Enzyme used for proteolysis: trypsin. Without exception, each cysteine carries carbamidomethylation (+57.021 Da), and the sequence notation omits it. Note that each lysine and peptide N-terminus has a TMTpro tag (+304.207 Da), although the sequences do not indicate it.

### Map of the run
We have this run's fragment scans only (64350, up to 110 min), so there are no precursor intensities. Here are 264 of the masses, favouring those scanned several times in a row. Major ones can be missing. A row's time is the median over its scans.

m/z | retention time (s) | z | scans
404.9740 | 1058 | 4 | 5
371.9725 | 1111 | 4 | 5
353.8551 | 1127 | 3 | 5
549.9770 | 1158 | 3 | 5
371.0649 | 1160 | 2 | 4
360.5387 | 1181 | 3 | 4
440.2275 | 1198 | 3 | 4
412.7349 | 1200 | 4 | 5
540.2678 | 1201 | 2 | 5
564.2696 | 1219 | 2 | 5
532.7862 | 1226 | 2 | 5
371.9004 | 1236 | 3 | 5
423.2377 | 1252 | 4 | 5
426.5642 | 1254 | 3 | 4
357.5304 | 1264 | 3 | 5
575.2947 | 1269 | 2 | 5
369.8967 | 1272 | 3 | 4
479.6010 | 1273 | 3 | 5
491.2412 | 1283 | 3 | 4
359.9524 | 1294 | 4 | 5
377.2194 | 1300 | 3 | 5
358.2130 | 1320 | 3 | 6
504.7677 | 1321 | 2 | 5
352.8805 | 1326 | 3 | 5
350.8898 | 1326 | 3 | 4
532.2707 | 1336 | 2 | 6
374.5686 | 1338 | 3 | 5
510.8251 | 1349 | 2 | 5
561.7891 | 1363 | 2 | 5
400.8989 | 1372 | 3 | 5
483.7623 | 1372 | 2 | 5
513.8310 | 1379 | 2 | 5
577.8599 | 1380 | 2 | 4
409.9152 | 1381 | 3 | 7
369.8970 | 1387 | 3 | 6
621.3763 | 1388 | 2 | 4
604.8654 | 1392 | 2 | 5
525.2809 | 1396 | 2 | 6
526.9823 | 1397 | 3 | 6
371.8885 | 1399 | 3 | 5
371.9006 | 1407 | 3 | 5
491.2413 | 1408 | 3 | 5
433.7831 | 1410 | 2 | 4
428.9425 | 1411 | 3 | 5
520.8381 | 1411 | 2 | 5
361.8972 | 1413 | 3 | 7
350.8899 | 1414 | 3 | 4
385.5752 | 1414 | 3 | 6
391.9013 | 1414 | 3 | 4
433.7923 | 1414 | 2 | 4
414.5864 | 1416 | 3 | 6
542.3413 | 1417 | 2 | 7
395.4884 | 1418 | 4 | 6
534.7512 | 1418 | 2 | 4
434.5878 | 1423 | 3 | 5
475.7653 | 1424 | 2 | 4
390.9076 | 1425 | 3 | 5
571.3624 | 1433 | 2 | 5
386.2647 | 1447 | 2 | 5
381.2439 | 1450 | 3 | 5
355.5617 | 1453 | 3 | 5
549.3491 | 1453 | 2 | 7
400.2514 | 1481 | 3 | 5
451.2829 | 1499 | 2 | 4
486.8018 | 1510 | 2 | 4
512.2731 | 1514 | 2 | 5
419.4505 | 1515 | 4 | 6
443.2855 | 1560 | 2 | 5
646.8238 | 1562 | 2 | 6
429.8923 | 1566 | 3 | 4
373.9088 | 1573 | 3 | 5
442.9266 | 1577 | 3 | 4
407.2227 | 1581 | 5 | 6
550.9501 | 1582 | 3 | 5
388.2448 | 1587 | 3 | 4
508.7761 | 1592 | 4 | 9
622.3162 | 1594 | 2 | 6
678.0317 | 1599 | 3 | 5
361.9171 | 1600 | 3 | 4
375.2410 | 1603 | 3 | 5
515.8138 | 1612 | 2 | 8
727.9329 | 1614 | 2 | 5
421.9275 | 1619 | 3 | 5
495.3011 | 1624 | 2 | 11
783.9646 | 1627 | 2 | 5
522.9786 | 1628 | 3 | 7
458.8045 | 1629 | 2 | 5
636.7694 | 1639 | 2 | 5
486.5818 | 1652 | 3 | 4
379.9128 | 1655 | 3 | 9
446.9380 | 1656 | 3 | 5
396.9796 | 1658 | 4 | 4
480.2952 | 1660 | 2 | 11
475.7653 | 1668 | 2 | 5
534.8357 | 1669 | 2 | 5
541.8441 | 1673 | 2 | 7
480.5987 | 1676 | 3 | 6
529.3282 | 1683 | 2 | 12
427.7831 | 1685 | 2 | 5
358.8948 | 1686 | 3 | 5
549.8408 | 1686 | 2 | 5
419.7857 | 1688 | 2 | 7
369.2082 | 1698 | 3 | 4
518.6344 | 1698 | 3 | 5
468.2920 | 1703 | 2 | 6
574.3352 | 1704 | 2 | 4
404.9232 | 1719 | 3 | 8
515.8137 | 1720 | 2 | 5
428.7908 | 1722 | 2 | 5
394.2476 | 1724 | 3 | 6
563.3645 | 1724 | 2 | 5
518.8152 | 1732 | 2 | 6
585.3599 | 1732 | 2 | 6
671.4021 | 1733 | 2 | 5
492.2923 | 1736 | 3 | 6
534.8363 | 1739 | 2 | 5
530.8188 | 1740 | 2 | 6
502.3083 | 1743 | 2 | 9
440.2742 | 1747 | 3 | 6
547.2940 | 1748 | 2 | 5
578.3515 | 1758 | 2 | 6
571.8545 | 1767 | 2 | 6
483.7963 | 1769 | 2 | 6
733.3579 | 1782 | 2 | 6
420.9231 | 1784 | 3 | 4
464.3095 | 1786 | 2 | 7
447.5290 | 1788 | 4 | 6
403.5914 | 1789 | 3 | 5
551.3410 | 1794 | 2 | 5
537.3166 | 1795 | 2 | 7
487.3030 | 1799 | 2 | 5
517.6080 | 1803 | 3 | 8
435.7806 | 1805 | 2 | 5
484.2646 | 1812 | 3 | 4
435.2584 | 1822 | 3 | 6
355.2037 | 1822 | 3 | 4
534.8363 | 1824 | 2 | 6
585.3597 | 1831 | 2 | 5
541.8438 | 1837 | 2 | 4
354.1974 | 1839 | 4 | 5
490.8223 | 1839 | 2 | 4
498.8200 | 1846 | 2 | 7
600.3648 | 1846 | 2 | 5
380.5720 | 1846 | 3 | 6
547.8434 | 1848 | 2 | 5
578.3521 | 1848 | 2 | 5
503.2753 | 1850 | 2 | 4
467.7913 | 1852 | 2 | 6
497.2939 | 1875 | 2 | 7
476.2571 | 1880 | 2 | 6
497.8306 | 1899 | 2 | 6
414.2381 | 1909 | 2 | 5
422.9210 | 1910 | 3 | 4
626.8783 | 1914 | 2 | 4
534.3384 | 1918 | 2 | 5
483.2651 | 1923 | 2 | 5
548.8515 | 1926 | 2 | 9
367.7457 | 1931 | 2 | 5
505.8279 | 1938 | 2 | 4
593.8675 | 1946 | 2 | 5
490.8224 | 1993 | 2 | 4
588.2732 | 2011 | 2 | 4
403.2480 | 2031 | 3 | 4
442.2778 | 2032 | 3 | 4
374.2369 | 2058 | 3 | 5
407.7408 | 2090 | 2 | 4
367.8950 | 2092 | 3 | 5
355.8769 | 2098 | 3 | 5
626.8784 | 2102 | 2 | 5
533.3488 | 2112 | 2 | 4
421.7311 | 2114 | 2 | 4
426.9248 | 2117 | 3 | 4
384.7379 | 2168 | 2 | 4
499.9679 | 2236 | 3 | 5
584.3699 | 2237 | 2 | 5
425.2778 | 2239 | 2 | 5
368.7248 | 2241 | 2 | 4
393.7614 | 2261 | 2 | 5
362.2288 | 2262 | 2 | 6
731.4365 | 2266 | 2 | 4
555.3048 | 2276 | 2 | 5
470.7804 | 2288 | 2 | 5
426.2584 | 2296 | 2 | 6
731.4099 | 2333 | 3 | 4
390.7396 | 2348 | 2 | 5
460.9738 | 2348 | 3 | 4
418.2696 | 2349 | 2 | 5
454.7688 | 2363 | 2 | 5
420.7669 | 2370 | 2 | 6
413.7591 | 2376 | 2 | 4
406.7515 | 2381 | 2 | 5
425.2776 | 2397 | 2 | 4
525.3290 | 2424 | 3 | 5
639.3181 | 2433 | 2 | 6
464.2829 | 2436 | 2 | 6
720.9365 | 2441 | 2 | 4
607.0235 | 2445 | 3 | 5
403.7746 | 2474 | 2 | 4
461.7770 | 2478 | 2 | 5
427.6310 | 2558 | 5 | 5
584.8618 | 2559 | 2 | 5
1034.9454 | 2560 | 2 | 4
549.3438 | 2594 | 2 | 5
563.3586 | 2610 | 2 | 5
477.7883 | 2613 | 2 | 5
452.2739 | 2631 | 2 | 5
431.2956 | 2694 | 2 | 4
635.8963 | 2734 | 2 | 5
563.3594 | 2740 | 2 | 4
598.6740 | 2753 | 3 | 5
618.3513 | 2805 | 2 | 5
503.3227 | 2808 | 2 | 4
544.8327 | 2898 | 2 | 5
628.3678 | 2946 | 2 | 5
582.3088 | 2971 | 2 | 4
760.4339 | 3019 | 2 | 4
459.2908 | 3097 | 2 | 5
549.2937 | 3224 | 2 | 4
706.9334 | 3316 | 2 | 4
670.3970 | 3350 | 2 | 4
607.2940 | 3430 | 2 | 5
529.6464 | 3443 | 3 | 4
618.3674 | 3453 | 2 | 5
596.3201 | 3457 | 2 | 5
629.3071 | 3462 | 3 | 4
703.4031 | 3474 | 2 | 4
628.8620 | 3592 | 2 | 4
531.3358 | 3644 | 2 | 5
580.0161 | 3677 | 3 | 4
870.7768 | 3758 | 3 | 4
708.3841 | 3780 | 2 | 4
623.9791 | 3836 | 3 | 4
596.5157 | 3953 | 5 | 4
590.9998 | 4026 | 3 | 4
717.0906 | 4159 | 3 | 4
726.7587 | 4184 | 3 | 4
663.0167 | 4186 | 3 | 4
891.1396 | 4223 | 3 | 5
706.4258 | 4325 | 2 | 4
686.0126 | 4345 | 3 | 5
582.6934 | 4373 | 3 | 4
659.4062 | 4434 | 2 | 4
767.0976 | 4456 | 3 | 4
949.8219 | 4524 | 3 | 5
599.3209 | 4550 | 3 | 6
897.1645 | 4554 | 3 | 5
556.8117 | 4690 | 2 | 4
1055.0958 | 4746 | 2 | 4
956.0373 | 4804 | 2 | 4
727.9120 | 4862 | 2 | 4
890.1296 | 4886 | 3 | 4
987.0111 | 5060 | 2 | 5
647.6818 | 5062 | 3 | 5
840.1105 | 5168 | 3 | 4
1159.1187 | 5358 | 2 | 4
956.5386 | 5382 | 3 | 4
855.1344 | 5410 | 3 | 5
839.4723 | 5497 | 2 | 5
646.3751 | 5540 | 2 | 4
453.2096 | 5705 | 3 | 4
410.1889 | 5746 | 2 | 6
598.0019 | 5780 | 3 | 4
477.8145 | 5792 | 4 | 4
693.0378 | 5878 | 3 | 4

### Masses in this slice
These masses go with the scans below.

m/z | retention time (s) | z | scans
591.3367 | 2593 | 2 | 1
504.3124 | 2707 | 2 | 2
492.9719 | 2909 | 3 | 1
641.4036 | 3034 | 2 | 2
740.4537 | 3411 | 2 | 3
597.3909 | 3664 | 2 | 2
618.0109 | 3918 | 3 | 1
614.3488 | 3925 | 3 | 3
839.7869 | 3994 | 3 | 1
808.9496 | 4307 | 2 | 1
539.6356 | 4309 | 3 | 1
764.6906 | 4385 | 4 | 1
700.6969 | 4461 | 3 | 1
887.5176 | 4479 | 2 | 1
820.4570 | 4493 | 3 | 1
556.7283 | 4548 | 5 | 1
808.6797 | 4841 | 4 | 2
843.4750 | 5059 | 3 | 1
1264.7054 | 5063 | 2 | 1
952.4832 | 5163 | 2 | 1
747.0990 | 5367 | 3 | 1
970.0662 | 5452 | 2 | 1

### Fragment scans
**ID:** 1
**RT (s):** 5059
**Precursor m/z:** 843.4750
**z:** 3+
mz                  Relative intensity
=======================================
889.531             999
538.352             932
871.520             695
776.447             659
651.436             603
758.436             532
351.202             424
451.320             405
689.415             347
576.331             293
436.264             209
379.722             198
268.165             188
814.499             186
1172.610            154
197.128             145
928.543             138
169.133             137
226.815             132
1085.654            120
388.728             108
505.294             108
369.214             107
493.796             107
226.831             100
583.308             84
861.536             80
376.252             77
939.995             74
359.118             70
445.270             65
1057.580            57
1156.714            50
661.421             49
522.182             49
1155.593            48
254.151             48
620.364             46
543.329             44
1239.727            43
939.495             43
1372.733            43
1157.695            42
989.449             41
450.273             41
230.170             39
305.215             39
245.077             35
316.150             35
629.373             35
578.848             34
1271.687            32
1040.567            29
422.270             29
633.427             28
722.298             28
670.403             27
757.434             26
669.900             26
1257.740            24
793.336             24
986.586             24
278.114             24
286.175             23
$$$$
Fragment ions: 169.133 [PV-CO internal], 197.128 [PV internal], 245.077 [DE internal], 268.165 [PVA internal], 278.114 [NY internal], 305.215 [cleaved tag], 316.150 [TVD internal], 359.118 [DEN internal], 369.214 [PVAT internal], 376.252 [b1], 451.320 [y1], 505.294 [b2], 522.182 [DENY internal], 538.352 [y2], 576.331 [b3], 583.308 [PVATVD internal], 633.427 [y3-H2O], 651.436 [y3], 661.421 [a4], 689.415 [b4], 758.436 [b5-H2O], 776.447 [b5], 814.499 [y4], 861.536 [a6], 871.520 [b6-H2O], 889.531 [b6], 928.543 [y5], 986.586 [b7], 1040.567 [y6-NH3], 1057.580 [y6], 1085.654 [b8], 1155.593 [y7-NH3], 1172.610 [y7], 1239.727 [b10-H2O], 1257.740 [b10], 1271.687 [y8], 1372.733 [y9]
Rank 1: AEALSLPVATVDENYLSK 0.99

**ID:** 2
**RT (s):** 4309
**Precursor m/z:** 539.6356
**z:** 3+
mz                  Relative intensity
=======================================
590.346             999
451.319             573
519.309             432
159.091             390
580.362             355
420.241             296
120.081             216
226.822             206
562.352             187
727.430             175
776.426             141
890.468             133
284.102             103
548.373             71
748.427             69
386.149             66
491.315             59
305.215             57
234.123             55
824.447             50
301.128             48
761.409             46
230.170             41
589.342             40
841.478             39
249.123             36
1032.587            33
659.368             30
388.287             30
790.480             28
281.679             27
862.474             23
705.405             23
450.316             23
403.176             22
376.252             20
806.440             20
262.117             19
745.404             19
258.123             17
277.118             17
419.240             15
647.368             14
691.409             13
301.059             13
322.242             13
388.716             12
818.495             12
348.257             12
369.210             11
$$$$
Fragment ions: 120.081 [immonium F], 159.091 [immonium W], 234.123 [NF-CO internal], 249.123 [FE-CO internal], 258.123 [AW internal], 262.117 [NF internal], 277.118 [FE internal], 281.679 [y2-H2O++], 301.128 [WN internal], 305.215 [cleaved tag], 420.241 [b1], 451.319 [y1], 491.315 [a2], 519.309 [b2], 562.352 [a3], 580.362 [y2], 590.346 [b3], 727.430 [y3], 748.427 [a4], 776.426 [b4], 824.447 [y4-NH3], 841.478 [y4], 862.474 [a5], 890.468 [b5]
Rank 1: DVAWNFEK 0.99

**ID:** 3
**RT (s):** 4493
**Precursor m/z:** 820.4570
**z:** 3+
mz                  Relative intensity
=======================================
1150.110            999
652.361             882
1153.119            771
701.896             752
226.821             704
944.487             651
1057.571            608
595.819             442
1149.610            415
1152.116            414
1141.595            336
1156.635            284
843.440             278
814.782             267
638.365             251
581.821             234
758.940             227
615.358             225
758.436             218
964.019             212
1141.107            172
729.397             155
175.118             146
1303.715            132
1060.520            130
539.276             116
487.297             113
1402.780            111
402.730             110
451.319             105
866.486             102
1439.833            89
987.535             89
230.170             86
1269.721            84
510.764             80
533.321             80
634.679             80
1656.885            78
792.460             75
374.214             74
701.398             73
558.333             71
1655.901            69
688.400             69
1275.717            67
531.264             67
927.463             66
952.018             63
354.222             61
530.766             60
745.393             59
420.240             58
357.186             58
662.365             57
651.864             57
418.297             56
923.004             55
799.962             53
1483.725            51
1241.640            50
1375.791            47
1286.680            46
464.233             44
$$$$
Fragment ions: 175.118 [y1], 357.186 [y3-NH3], 374.214 [y3], 402.730 [b4++], 418.297 [b1], 464.233 [y9-NH3++], 487.297 [y4], 510.764 [b6++], 530.766 [b7-NH3++], 531.264 [b7-NH3++ isotope], 533.321 [b2], 539.276 [b7++], 558.333 [y5], 595.819 [b8++], 615.358 [y6], 652.361 [b9++], 701.896 [b10++], 729.397 [y7], 758.436 [b11++], 758.940 [b11++ isotope], 799.962 [b12-H2O++], 814.782 [precursor-NH3+++], 843.440 [y8], 923.004 [b14++], 927.463 [y9-NH3], 944.487 [y9], 964.019 [y18++], 1057.571 [y10], 1060.520 [b7-NH3], 1156.635 [y11], 1269.721 [y12], 1275.717 [a9], 1286.680 [b9-NH3], 1303.715 [b9], 1402.780 [b10], 1439.833 [y14], 1655.901 [y16]
Rank 1: LDRDSEGLLVLTNNGALQAR 0.99

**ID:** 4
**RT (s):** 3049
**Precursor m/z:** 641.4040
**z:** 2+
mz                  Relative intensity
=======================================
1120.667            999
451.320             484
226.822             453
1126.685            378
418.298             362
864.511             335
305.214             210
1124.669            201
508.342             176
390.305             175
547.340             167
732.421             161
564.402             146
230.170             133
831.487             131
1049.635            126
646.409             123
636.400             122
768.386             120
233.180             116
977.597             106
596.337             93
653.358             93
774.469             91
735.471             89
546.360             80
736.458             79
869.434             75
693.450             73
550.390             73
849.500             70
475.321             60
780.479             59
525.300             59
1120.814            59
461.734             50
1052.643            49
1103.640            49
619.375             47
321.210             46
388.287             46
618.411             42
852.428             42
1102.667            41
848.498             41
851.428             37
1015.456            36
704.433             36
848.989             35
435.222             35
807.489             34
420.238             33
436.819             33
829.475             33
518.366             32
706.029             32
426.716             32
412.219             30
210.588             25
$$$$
Fragment ions: 305.214 [cleaved tag], 390.305 [a1], 418.298 [b1], 451.320 [y1], 475.321 [b2], 518.366 [a3], 546.360 [b3], 550.390 [y2], 732.421 [b5], 736.458 [y4], 807.489 [y5], 831.487 [b6], 864.511 [y6]
Rank 1: IGAGEVK 0.55

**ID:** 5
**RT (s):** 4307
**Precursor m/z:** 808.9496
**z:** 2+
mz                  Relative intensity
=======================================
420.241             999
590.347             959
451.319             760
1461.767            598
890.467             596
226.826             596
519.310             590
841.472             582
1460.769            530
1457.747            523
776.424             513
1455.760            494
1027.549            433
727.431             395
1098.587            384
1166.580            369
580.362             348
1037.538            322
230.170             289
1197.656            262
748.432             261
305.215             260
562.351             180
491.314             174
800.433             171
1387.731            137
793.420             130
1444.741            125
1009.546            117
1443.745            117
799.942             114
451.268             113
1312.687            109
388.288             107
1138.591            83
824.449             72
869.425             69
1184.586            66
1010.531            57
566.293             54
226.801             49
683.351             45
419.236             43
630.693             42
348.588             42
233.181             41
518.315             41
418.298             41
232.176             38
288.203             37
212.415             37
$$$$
The same neutral mass as scan 2, in a different charge state and at about the same time. Recurring here: scan 2's b2, b3, b4, b5, y1, y2, y3 and y4.
Fragment ions: 305.215 [cleaved tag], 420.241 [b1], 451.319 [y1], 491.314 [a2], 519.310 [b2], 562.351 [a3], 580.362 [y2], 590.347 [b3], 727.431 [y3], 748.432 [a4], 776.424 [b4], 799.942 [precursor-H2O++], 800.433 [precursor-NH3++], 824.449 [y4-NH3], 841.472 [y4], 890.467 [b5], 1009.546 [y5-H2O], 1010.531 [y5-NH3], 1027.549 [y5], 1037.538 [b6], 1098.587 [y6], 1138.591 [a7], 1166.580 [b7], 1197.656 [y7]
Rank 1: DVAWNFEK 0.99

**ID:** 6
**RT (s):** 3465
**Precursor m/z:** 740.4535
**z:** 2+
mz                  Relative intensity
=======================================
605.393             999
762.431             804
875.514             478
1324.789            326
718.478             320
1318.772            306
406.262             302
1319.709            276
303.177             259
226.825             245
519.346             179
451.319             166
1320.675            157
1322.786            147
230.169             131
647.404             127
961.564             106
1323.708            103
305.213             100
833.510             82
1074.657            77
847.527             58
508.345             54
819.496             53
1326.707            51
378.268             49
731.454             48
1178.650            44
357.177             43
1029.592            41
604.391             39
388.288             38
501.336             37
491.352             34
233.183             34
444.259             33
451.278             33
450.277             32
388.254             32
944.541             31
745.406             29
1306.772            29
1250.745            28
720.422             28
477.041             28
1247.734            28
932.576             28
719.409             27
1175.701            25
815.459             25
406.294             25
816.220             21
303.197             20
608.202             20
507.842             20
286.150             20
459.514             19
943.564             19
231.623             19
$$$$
Fragment ions: 305.213 [cleaved tag], 357.177 [IQD internal], 378.268 [a1], 406.262 [b1], 451.319 [y1], 491.352 [a2], 501.336 [b2-H2O], 508.345 [y2], 519.346 [b2], 605.393 [y3], 647.404 [b3], 718.478 [y4], 731.454 [precursor-H2O++], 745.406 [b4-NH3], 762.431 [b4], 833.510 [y5], 847.527 [a5], 875.514 [b5], 944.541 [y6-NH3], 961.564 [y6], 1029.592 [b7], 1074.657 [y7]
Rank 1: TIQDLPGK 0.99

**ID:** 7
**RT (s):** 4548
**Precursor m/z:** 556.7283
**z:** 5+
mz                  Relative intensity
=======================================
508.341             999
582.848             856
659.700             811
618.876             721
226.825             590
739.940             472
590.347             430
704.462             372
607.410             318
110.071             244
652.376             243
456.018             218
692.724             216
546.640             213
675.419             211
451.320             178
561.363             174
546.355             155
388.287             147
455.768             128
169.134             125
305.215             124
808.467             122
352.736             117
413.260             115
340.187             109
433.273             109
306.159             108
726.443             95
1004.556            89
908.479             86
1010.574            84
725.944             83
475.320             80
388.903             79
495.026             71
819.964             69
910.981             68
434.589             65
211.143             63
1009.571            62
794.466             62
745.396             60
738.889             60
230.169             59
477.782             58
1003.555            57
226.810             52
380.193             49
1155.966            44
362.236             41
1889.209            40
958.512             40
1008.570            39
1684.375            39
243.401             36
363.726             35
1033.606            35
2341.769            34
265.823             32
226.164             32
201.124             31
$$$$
Fragment ions: 110.071 [immonium H], 211.143 [PI internal], 226.164 [y1++], 305.215 [cleaved tag], 352.736 [y4++], 362.236 [b1], 380.193 [LEH internal], 434.589 [y9+++], 451.320 [y1], 475.320 [b2], 477.782 [y6++], 508.341 [y2], 561.363 [b5++], 582.848 [y8++], 590.347 [b3], 607.410 [y3], 618.876 [b6++], 659.700 [b12+++], 675.419 [b7++], 692.724 [b13+++], 704.462 [y4], 739.940 [b8++], 808.467 [b9++]
Rank 1: GLDVKDLEHPIEVPVGK with a sodium ion in place of a proton (+21.982 Da); the site is not settled 0.90

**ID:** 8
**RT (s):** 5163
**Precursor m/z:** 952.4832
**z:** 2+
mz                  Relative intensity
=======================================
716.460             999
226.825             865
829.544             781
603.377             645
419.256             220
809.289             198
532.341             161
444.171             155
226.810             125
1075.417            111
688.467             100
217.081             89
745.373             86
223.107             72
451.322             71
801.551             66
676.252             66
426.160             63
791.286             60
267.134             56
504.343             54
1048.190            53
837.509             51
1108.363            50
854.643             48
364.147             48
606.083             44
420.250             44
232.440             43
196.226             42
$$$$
Fragment ions: -
Rank 1: unknown

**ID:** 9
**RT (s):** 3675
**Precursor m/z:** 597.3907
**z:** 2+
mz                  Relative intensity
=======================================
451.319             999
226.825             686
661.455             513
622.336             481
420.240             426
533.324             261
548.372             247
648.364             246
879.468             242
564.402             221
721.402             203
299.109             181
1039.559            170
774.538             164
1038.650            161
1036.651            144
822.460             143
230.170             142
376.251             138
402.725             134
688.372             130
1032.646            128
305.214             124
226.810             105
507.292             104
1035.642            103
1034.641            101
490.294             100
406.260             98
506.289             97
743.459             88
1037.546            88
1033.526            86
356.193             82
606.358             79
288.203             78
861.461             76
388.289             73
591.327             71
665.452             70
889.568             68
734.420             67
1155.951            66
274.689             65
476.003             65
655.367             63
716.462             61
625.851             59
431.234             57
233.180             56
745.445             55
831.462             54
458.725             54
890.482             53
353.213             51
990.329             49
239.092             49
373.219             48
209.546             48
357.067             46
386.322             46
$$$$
Fragment ions: -
Rank 1: unidentified

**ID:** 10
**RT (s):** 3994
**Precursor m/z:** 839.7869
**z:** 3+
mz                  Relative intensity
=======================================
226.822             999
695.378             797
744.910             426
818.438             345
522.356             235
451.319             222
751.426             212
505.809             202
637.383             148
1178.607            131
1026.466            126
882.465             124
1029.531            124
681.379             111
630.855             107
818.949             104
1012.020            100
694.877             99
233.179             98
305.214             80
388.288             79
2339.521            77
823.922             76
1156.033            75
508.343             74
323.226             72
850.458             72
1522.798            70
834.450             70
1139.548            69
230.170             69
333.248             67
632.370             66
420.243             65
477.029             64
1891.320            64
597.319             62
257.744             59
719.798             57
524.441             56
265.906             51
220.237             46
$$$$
Fragment ions: 305.214 [cleaved tag], 451.319 [y1], 505.809 [b4++], 522.356 [y2], 630.855 [b6++], 637.383 [y3], 695.378 [b7++], 744.910 [b8++], 751.426 [y4], 818.438 [b9++], 882.465 [y5], 1029.531 [y6]
Rank 1: KASDSYEVFMNDAK 0.99

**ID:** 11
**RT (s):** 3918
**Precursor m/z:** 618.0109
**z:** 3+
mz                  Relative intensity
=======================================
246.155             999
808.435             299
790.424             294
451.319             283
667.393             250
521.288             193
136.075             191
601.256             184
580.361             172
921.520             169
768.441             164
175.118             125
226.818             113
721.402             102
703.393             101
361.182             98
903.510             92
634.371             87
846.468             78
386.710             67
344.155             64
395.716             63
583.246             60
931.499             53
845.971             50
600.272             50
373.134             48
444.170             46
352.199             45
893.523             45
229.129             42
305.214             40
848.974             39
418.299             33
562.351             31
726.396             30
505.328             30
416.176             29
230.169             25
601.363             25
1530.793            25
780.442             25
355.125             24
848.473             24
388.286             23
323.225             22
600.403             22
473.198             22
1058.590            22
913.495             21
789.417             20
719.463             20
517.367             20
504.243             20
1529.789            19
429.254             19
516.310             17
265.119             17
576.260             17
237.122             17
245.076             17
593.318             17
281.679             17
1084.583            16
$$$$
Fragment ions: 136.075 [immonium Y], 237.122 [YT-CO internal], 265.119 [YT internal], 281.679 [y2-H2O++], 305.214 [cleaved tag], 451.319 [y1], 521.288 [b2], 562.351 [y2-H2O], 580.361 [y2], 634.371 [b3], 667.393 [y3], 703.393 [b4-H2O], 721.402 [b4], 768.441 [y4], 780.442 [a5], 790.424 [b5-H2O], 808.435 [b5], 893.523 [a6], 903.510 [b6-H2O], 913.495 [y5-H2O], 921.520 [b6], 931.499 [y5], 1084.583 [b7]
Rank 1: TN(deam)LSSLYTSEK 0.98

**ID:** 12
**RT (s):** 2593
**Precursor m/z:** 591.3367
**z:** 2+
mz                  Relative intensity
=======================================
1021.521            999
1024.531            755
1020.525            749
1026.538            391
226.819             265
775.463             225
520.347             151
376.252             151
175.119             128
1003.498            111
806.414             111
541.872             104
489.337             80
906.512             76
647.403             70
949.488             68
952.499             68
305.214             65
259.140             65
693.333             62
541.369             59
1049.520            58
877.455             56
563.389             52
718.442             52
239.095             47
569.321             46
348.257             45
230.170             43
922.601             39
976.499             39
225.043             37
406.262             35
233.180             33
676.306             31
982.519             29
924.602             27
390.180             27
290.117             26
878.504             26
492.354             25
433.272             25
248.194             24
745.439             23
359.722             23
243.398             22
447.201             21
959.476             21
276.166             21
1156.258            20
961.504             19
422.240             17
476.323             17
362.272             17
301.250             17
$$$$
Fragment ions: 175.119 [y1], 259.140 [y2-NH3], 276.166 [y2], 290.117 [GMT internal], 305.214 [cleaved tag], 348.257 [a1], 376.252 [b1], 390.180 [y3-NH3], 447.201 [y4-NH3], 489.337 [b2], 647.403 [b4], 676.306 [y7-NH3], 693.333 [y7], 718.442 [b5], 775.463 [b6], 806.414 [y8], 878.504 [a7], 906.512 [b7]
Rank 1: AITGAGMTR 0.99

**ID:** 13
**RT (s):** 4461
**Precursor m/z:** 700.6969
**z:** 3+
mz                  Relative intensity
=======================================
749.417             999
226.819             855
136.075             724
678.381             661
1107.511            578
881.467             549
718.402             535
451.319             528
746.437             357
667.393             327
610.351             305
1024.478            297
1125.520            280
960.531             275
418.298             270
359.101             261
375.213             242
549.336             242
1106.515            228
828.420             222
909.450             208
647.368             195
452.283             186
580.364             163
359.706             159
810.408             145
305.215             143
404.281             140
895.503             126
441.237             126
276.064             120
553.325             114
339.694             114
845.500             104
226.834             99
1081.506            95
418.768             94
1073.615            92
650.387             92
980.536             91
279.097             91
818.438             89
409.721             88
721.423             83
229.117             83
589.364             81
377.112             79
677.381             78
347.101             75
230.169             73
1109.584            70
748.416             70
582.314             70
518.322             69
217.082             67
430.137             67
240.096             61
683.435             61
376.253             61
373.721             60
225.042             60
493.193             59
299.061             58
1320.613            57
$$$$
Fragment ions: 136.075 [immonium Y], 305.215 [cleaved tag], 451.319 [y1], 452.283 [b1], 493.193 [YDVD internal], 553.325 [b2], 580.364 [y2], 610.351 [b3], 667.393 [y3], 810.408 [b4-H2O], 828.420 [b4], 895.503 [y5], 1106.515 [b6], 1320.613 [b8]
Rank 1: FTGW(diox)YDVDLSEK 0.90

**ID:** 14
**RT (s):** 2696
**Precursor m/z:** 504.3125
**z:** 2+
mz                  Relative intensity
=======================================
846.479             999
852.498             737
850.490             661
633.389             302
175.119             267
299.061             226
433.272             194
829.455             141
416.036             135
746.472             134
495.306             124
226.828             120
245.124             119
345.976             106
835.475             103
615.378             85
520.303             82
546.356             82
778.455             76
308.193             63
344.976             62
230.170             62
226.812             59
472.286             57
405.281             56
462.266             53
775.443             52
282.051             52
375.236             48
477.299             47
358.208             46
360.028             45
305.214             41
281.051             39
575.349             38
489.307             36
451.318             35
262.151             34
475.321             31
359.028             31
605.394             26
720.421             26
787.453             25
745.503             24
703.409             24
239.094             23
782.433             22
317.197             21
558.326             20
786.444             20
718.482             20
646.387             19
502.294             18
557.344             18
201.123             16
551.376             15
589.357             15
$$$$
Fragment ions: 175.119 [y1], 245.124 [y2-NH3], 262.151 [y2], 305.214 [cleaved tag], 358.208 [y3-NH3], 375.236 [y3], 495.306 [precursor-H2O++], 502.294 [b3-H2O], 520.303 [b3], 605.394 [a4], 615.378 [b4-H2O], 633.389 [b4], 646.387 [y6], 718.482 [a5], 746.472 [b5]
Rank 1: GGTLLSR 0.95

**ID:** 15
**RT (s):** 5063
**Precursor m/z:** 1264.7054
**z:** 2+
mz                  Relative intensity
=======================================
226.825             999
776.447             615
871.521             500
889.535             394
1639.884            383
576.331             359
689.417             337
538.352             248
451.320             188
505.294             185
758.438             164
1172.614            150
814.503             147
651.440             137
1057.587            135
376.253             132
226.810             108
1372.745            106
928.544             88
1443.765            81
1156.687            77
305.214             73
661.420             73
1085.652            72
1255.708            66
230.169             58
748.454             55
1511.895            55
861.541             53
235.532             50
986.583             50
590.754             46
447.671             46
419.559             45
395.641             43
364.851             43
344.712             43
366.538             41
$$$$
Same neutral mass as scan 1, at another charge and at about the same time. Shared peaks include that scan's b8, y1, y2, y3, y4, y5, y6 and y7.
Fragment ions: 305.214 [cleaved tag], 376.253 [b1], 451.320 [y1], 505.294 [b2], 538.352 [y2], 576.331 [b3], 651.440 [y3], 661.420 [a4], 689.417 [b4], 748.454 [a5], 758.438 [b5-H2O], 776.447 [b5], 814.503 [y4], 861.541 [a6], 871.521 [b6-H2O], 889.535 [b6], 928.544 [y5], 986.583 [b7], 1057.587 [y6], 1085.652 [b8], 1156.687 [b9], 1172.614 [y7], 1255.708 [precursor-H2O++], 1443.765 [y10], 1639.884 [y12]
Rank 1: AEALSLPVATVDENYLSK 0.99

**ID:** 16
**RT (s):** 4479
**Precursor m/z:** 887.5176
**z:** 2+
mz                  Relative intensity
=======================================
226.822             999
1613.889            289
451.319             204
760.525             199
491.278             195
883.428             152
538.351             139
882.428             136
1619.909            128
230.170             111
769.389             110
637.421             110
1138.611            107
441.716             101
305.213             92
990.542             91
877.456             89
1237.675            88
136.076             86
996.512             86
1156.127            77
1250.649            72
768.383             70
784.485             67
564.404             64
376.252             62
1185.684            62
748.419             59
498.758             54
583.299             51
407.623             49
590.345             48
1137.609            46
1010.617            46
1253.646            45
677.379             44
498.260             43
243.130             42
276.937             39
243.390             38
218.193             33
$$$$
Fragment ions: 305.213 [cleaved tag], 376.252 [b1], 451.319 [y1], 491.278 [b2], 538.351 [y2], 590.345 [b3], 637.421 [y3], 677.379 [b4], 748.419 [b5], 784.485 [y4], 877.456 [b6], 990.542 [b7], 1137.609 [b8]
Rank 1: ADVSAELFVSK 0.99

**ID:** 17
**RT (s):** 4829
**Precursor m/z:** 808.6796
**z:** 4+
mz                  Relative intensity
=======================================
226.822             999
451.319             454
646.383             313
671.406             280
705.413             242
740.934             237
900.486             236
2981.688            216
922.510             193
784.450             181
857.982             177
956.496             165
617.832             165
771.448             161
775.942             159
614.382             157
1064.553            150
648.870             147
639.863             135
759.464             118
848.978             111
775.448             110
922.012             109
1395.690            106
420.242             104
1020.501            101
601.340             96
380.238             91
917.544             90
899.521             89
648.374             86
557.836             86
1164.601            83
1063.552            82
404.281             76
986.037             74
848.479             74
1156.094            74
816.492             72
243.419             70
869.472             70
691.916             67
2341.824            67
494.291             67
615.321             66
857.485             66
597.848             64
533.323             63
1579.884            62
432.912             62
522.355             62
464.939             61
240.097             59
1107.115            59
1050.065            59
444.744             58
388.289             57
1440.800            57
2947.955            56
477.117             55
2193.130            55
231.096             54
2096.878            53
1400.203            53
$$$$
Fragment ions: 420.242 [b1], 451.319 [y1], 533.323 [b2], 614.382 [y2], 639.863 [b6-H2O++], 648.870 [b6++], 671.406 [y3], 705.413 [b7++], 740.934 [b8++], 775.448 [b9-H2O++], 775.942 [b9-NH3++], 784.450 [b9++], 848.978 [b10-H2O++], 857.982 [b10++], 869.472 [y5-CH4SO], 922.012 [b11++], 922.510 [b11++ isotope], 986.037 [b12++], 1020.501 [y6], 1050.065 [b13++]
Rank 1: N(deam)LDDKTIASFQQQLSDM(ox)GYK 0.99

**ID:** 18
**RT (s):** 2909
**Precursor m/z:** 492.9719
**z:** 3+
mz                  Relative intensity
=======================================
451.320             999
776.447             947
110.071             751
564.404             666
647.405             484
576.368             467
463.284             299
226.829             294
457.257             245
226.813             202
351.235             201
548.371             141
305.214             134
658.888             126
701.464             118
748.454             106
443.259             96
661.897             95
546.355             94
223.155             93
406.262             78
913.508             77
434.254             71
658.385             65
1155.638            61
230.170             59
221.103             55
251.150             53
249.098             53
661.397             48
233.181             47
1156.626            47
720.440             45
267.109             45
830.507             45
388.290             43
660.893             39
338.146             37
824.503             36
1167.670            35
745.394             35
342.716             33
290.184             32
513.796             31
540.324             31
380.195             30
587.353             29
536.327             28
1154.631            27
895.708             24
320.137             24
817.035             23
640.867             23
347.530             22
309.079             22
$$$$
Fragment ions: 110.071 [immonium H], 223.155 [HI-CO internal], 249.098 [EH-H2O internal], 251.150 [HI internal], 267.109 [EH internal], 305.214 [cleaved tag], 320.137 [AEH-H2O internal], 338.146 [AEH internal], 351.235 [y3++], 380.195 [EHI internal], 406.262 [b1], 451.320 [y1], 457.257 [b6++], 463.284 [b2], 513.796 [b7++], 536.327 [y7++], 548.371 [a3], 564.404 [y2], 576.368 [b3], 647.405 [b4], 701.464 [y3], 748.454 [a5], 776.447 [b5], 830.507 [y4], 913.508 [b6]
Rank 1: TGIAEHIK 0.99

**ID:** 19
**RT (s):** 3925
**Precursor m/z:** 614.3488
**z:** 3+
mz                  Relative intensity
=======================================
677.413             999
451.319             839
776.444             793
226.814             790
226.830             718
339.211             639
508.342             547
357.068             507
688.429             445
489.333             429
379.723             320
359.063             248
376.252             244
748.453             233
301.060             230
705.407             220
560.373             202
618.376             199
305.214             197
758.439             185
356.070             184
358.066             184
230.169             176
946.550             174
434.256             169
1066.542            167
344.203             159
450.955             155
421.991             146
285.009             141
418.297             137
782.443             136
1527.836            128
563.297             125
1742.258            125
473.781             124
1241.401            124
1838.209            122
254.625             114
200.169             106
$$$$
Fragment ions: 305.214 [cleaved tag], 339.211 [y3++], 434.256 [b1], 451.319 [y1], 618.376 [b3], 677.413 [y3], 705.407 [b4], 748.453 [y4], 758.439 [b5-H2O], 776.444 [b5], 946.550 [b7]
Rank 1: ELASALGM(ox)APEK 0.99

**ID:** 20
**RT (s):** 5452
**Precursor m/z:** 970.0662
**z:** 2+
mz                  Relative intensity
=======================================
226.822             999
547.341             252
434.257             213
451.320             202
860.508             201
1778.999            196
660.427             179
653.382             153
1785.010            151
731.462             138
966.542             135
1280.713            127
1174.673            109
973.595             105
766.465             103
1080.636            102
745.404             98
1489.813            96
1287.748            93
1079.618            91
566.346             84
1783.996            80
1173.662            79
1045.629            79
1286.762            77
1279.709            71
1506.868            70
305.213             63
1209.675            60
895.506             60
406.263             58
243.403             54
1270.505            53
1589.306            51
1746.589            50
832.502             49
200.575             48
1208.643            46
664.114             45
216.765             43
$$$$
Fragment ions: 305.213 [cleaved tag], 406.263 [a1], 434.257 [b1], 451.320 [y1], 547.341 [b2], 566.346 [y2], 653.382 [y3], 660.427 [b3], 731.462 [b4], 766.465 [y4], 860.508 [b5], 895.506 [y5], 966.542 [y6], 973.595 [b6], 1079.618 [y7], 1173.662 [b8], 1174.673 [b8 isotope], 1279.709 [y9], 1286.762 [b9]
Rank 1: ELLAEIAELSDK 0.99

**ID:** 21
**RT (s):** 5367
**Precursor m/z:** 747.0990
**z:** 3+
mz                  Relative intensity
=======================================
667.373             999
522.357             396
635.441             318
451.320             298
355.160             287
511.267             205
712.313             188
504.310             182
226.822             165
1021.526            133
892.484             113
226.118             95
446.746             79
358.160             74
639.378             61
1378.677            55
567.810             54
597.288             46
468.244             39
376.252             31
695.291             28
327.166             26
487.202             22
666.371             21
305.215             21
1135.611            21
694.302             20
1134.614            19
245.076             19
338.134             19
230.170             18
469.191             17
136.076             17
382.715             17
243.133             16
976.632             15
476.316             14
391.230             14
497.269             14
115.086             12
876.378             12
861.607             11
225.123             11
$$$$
Fragment ions: 136.076 [immonium Y], 225.123 [EL-H2O internal], 226.118 [PQ internal], 243.133 [EL internal], 245.076 [ED internal], 305.215 [cleaved tag], 355.160 [PQE internal], 358.160 [LED internal], 376.252 [b1], 451.320 [y1], 468.244 [PQEL internal], 476.316 [a3], 487.202 [ELED internal], 504.310 [b3], 522.357 [y2], 597.288 [PQELE internal], 635.441 [y3], 639.378 [a4], 667.373 [b4], 712.313 [PQELED internal], 861.607 [y5], 892.484 [b6], 976.632 [y6], 1021.526 [b7], 1134.614 [b8], 1135.611 [b8 isotope], 1378.677 [b10]
Rank 1: AGAYPQELEDLILAK 0.99

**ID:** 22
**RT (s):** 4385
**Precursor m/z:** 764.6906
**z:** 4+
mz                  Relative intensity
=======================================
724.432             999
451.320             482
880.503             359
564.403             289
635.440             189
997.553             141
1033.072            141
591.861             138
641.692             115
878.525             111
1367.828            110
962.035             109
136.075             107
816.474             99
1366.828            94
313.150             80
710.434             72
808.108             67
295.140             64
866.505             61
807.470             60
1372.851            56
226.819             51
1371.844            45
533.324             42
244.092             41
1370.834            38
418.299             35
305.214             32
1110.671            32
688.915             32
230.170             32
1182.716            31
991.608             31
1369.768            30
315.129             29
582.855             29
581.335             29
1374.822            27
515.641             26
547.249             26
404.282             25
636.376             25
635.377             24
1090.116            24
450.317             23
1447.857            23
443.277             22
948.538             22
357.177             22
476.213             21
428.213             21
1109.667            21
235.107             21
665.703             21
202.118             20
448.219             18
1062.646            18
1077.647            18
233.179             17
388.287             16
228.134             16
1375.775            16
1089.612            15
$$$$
Fragment ions: 136.075 [immonium Y], 228.134 [LN internal], 235.107 [YA internal], 244.092 [NE internal], 295.140 [PSQ-H2O internal], 305.214 [cleaved tag], 313.150 [PSQ internal], 315.129 [NEA internal], 357.177 [LNE internal], 404.282 [b1], 428.213 [ALNE internal], 443.277 [b5++], 451.320 [y1], 476.213 [PSQY internal], 533.324 [b2], 547.249 [PSQYA internal], 564.403 [y2], 582.855 [b8-H2O++], 591.861 [b8++], 635.440 [y3], 688.915 [b10++], 724.432 [b11++], 807.470 [b13-H2O++], 816.474 [b13++], 878.525 [y5], 880.503 [b14++], 962.035 [b15++], 991.608 [y6], 997.553 [b16++], 1033.072 [b17++], 1062.646 [y7], 1089.612 [b18++], 1090.116 [b18++ isotope], 1182.716 [b8], 1447.857 [b11]
Rank 1: VEPVRPVTPPAPSQYAALNEAIK 0.99

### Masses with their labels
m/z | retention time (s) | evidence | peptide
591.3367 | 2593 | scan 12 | AITGAGMTR
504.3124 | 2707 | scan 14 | GGTLLSR
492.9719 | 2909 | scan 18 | TGIAEHIK
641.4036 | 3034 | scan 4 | IGAGEVK (uncertain)
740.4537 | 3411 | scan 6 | TIQDLPGK
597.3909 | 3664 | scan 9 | no label
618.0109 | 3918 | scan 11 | TN(deam)LSSLYTSEK
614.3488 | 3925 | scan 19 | ELASALGM(ox)APEK
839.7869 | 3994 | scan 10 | KASDSYEVFMNDAK
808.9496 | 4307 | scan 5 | DVAWNFEK
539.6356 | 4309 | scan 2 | DVAWNFEK
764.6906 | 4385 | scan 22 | VEPVRPVTPPAPSQYAALNEAIK
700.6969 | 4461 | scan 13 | FTGW(diox)YDVDLSEK
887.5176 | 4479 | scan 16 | ADVSAELFVSK
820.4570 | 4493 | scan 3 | LDRDSEGLLVLTNNGALQAR
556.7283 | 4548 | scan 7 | GLDVKDLEHPIEVPVGK + a sodium ion in place of a proton (+21.982 Da) (site open)
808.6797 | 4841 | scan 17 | N(deam)LDDKTIASFQQQLSDM(ox)GYK
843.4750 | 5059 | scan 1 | AEALSLPVATVDENYLSK
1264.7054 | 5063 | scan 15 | AEALSLPVATVDENYLSK
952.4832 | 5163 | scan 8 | no label
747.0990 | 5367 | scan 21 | AGAYPQELEDLILAK
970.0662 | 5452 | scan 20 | ELLAEIAELSDK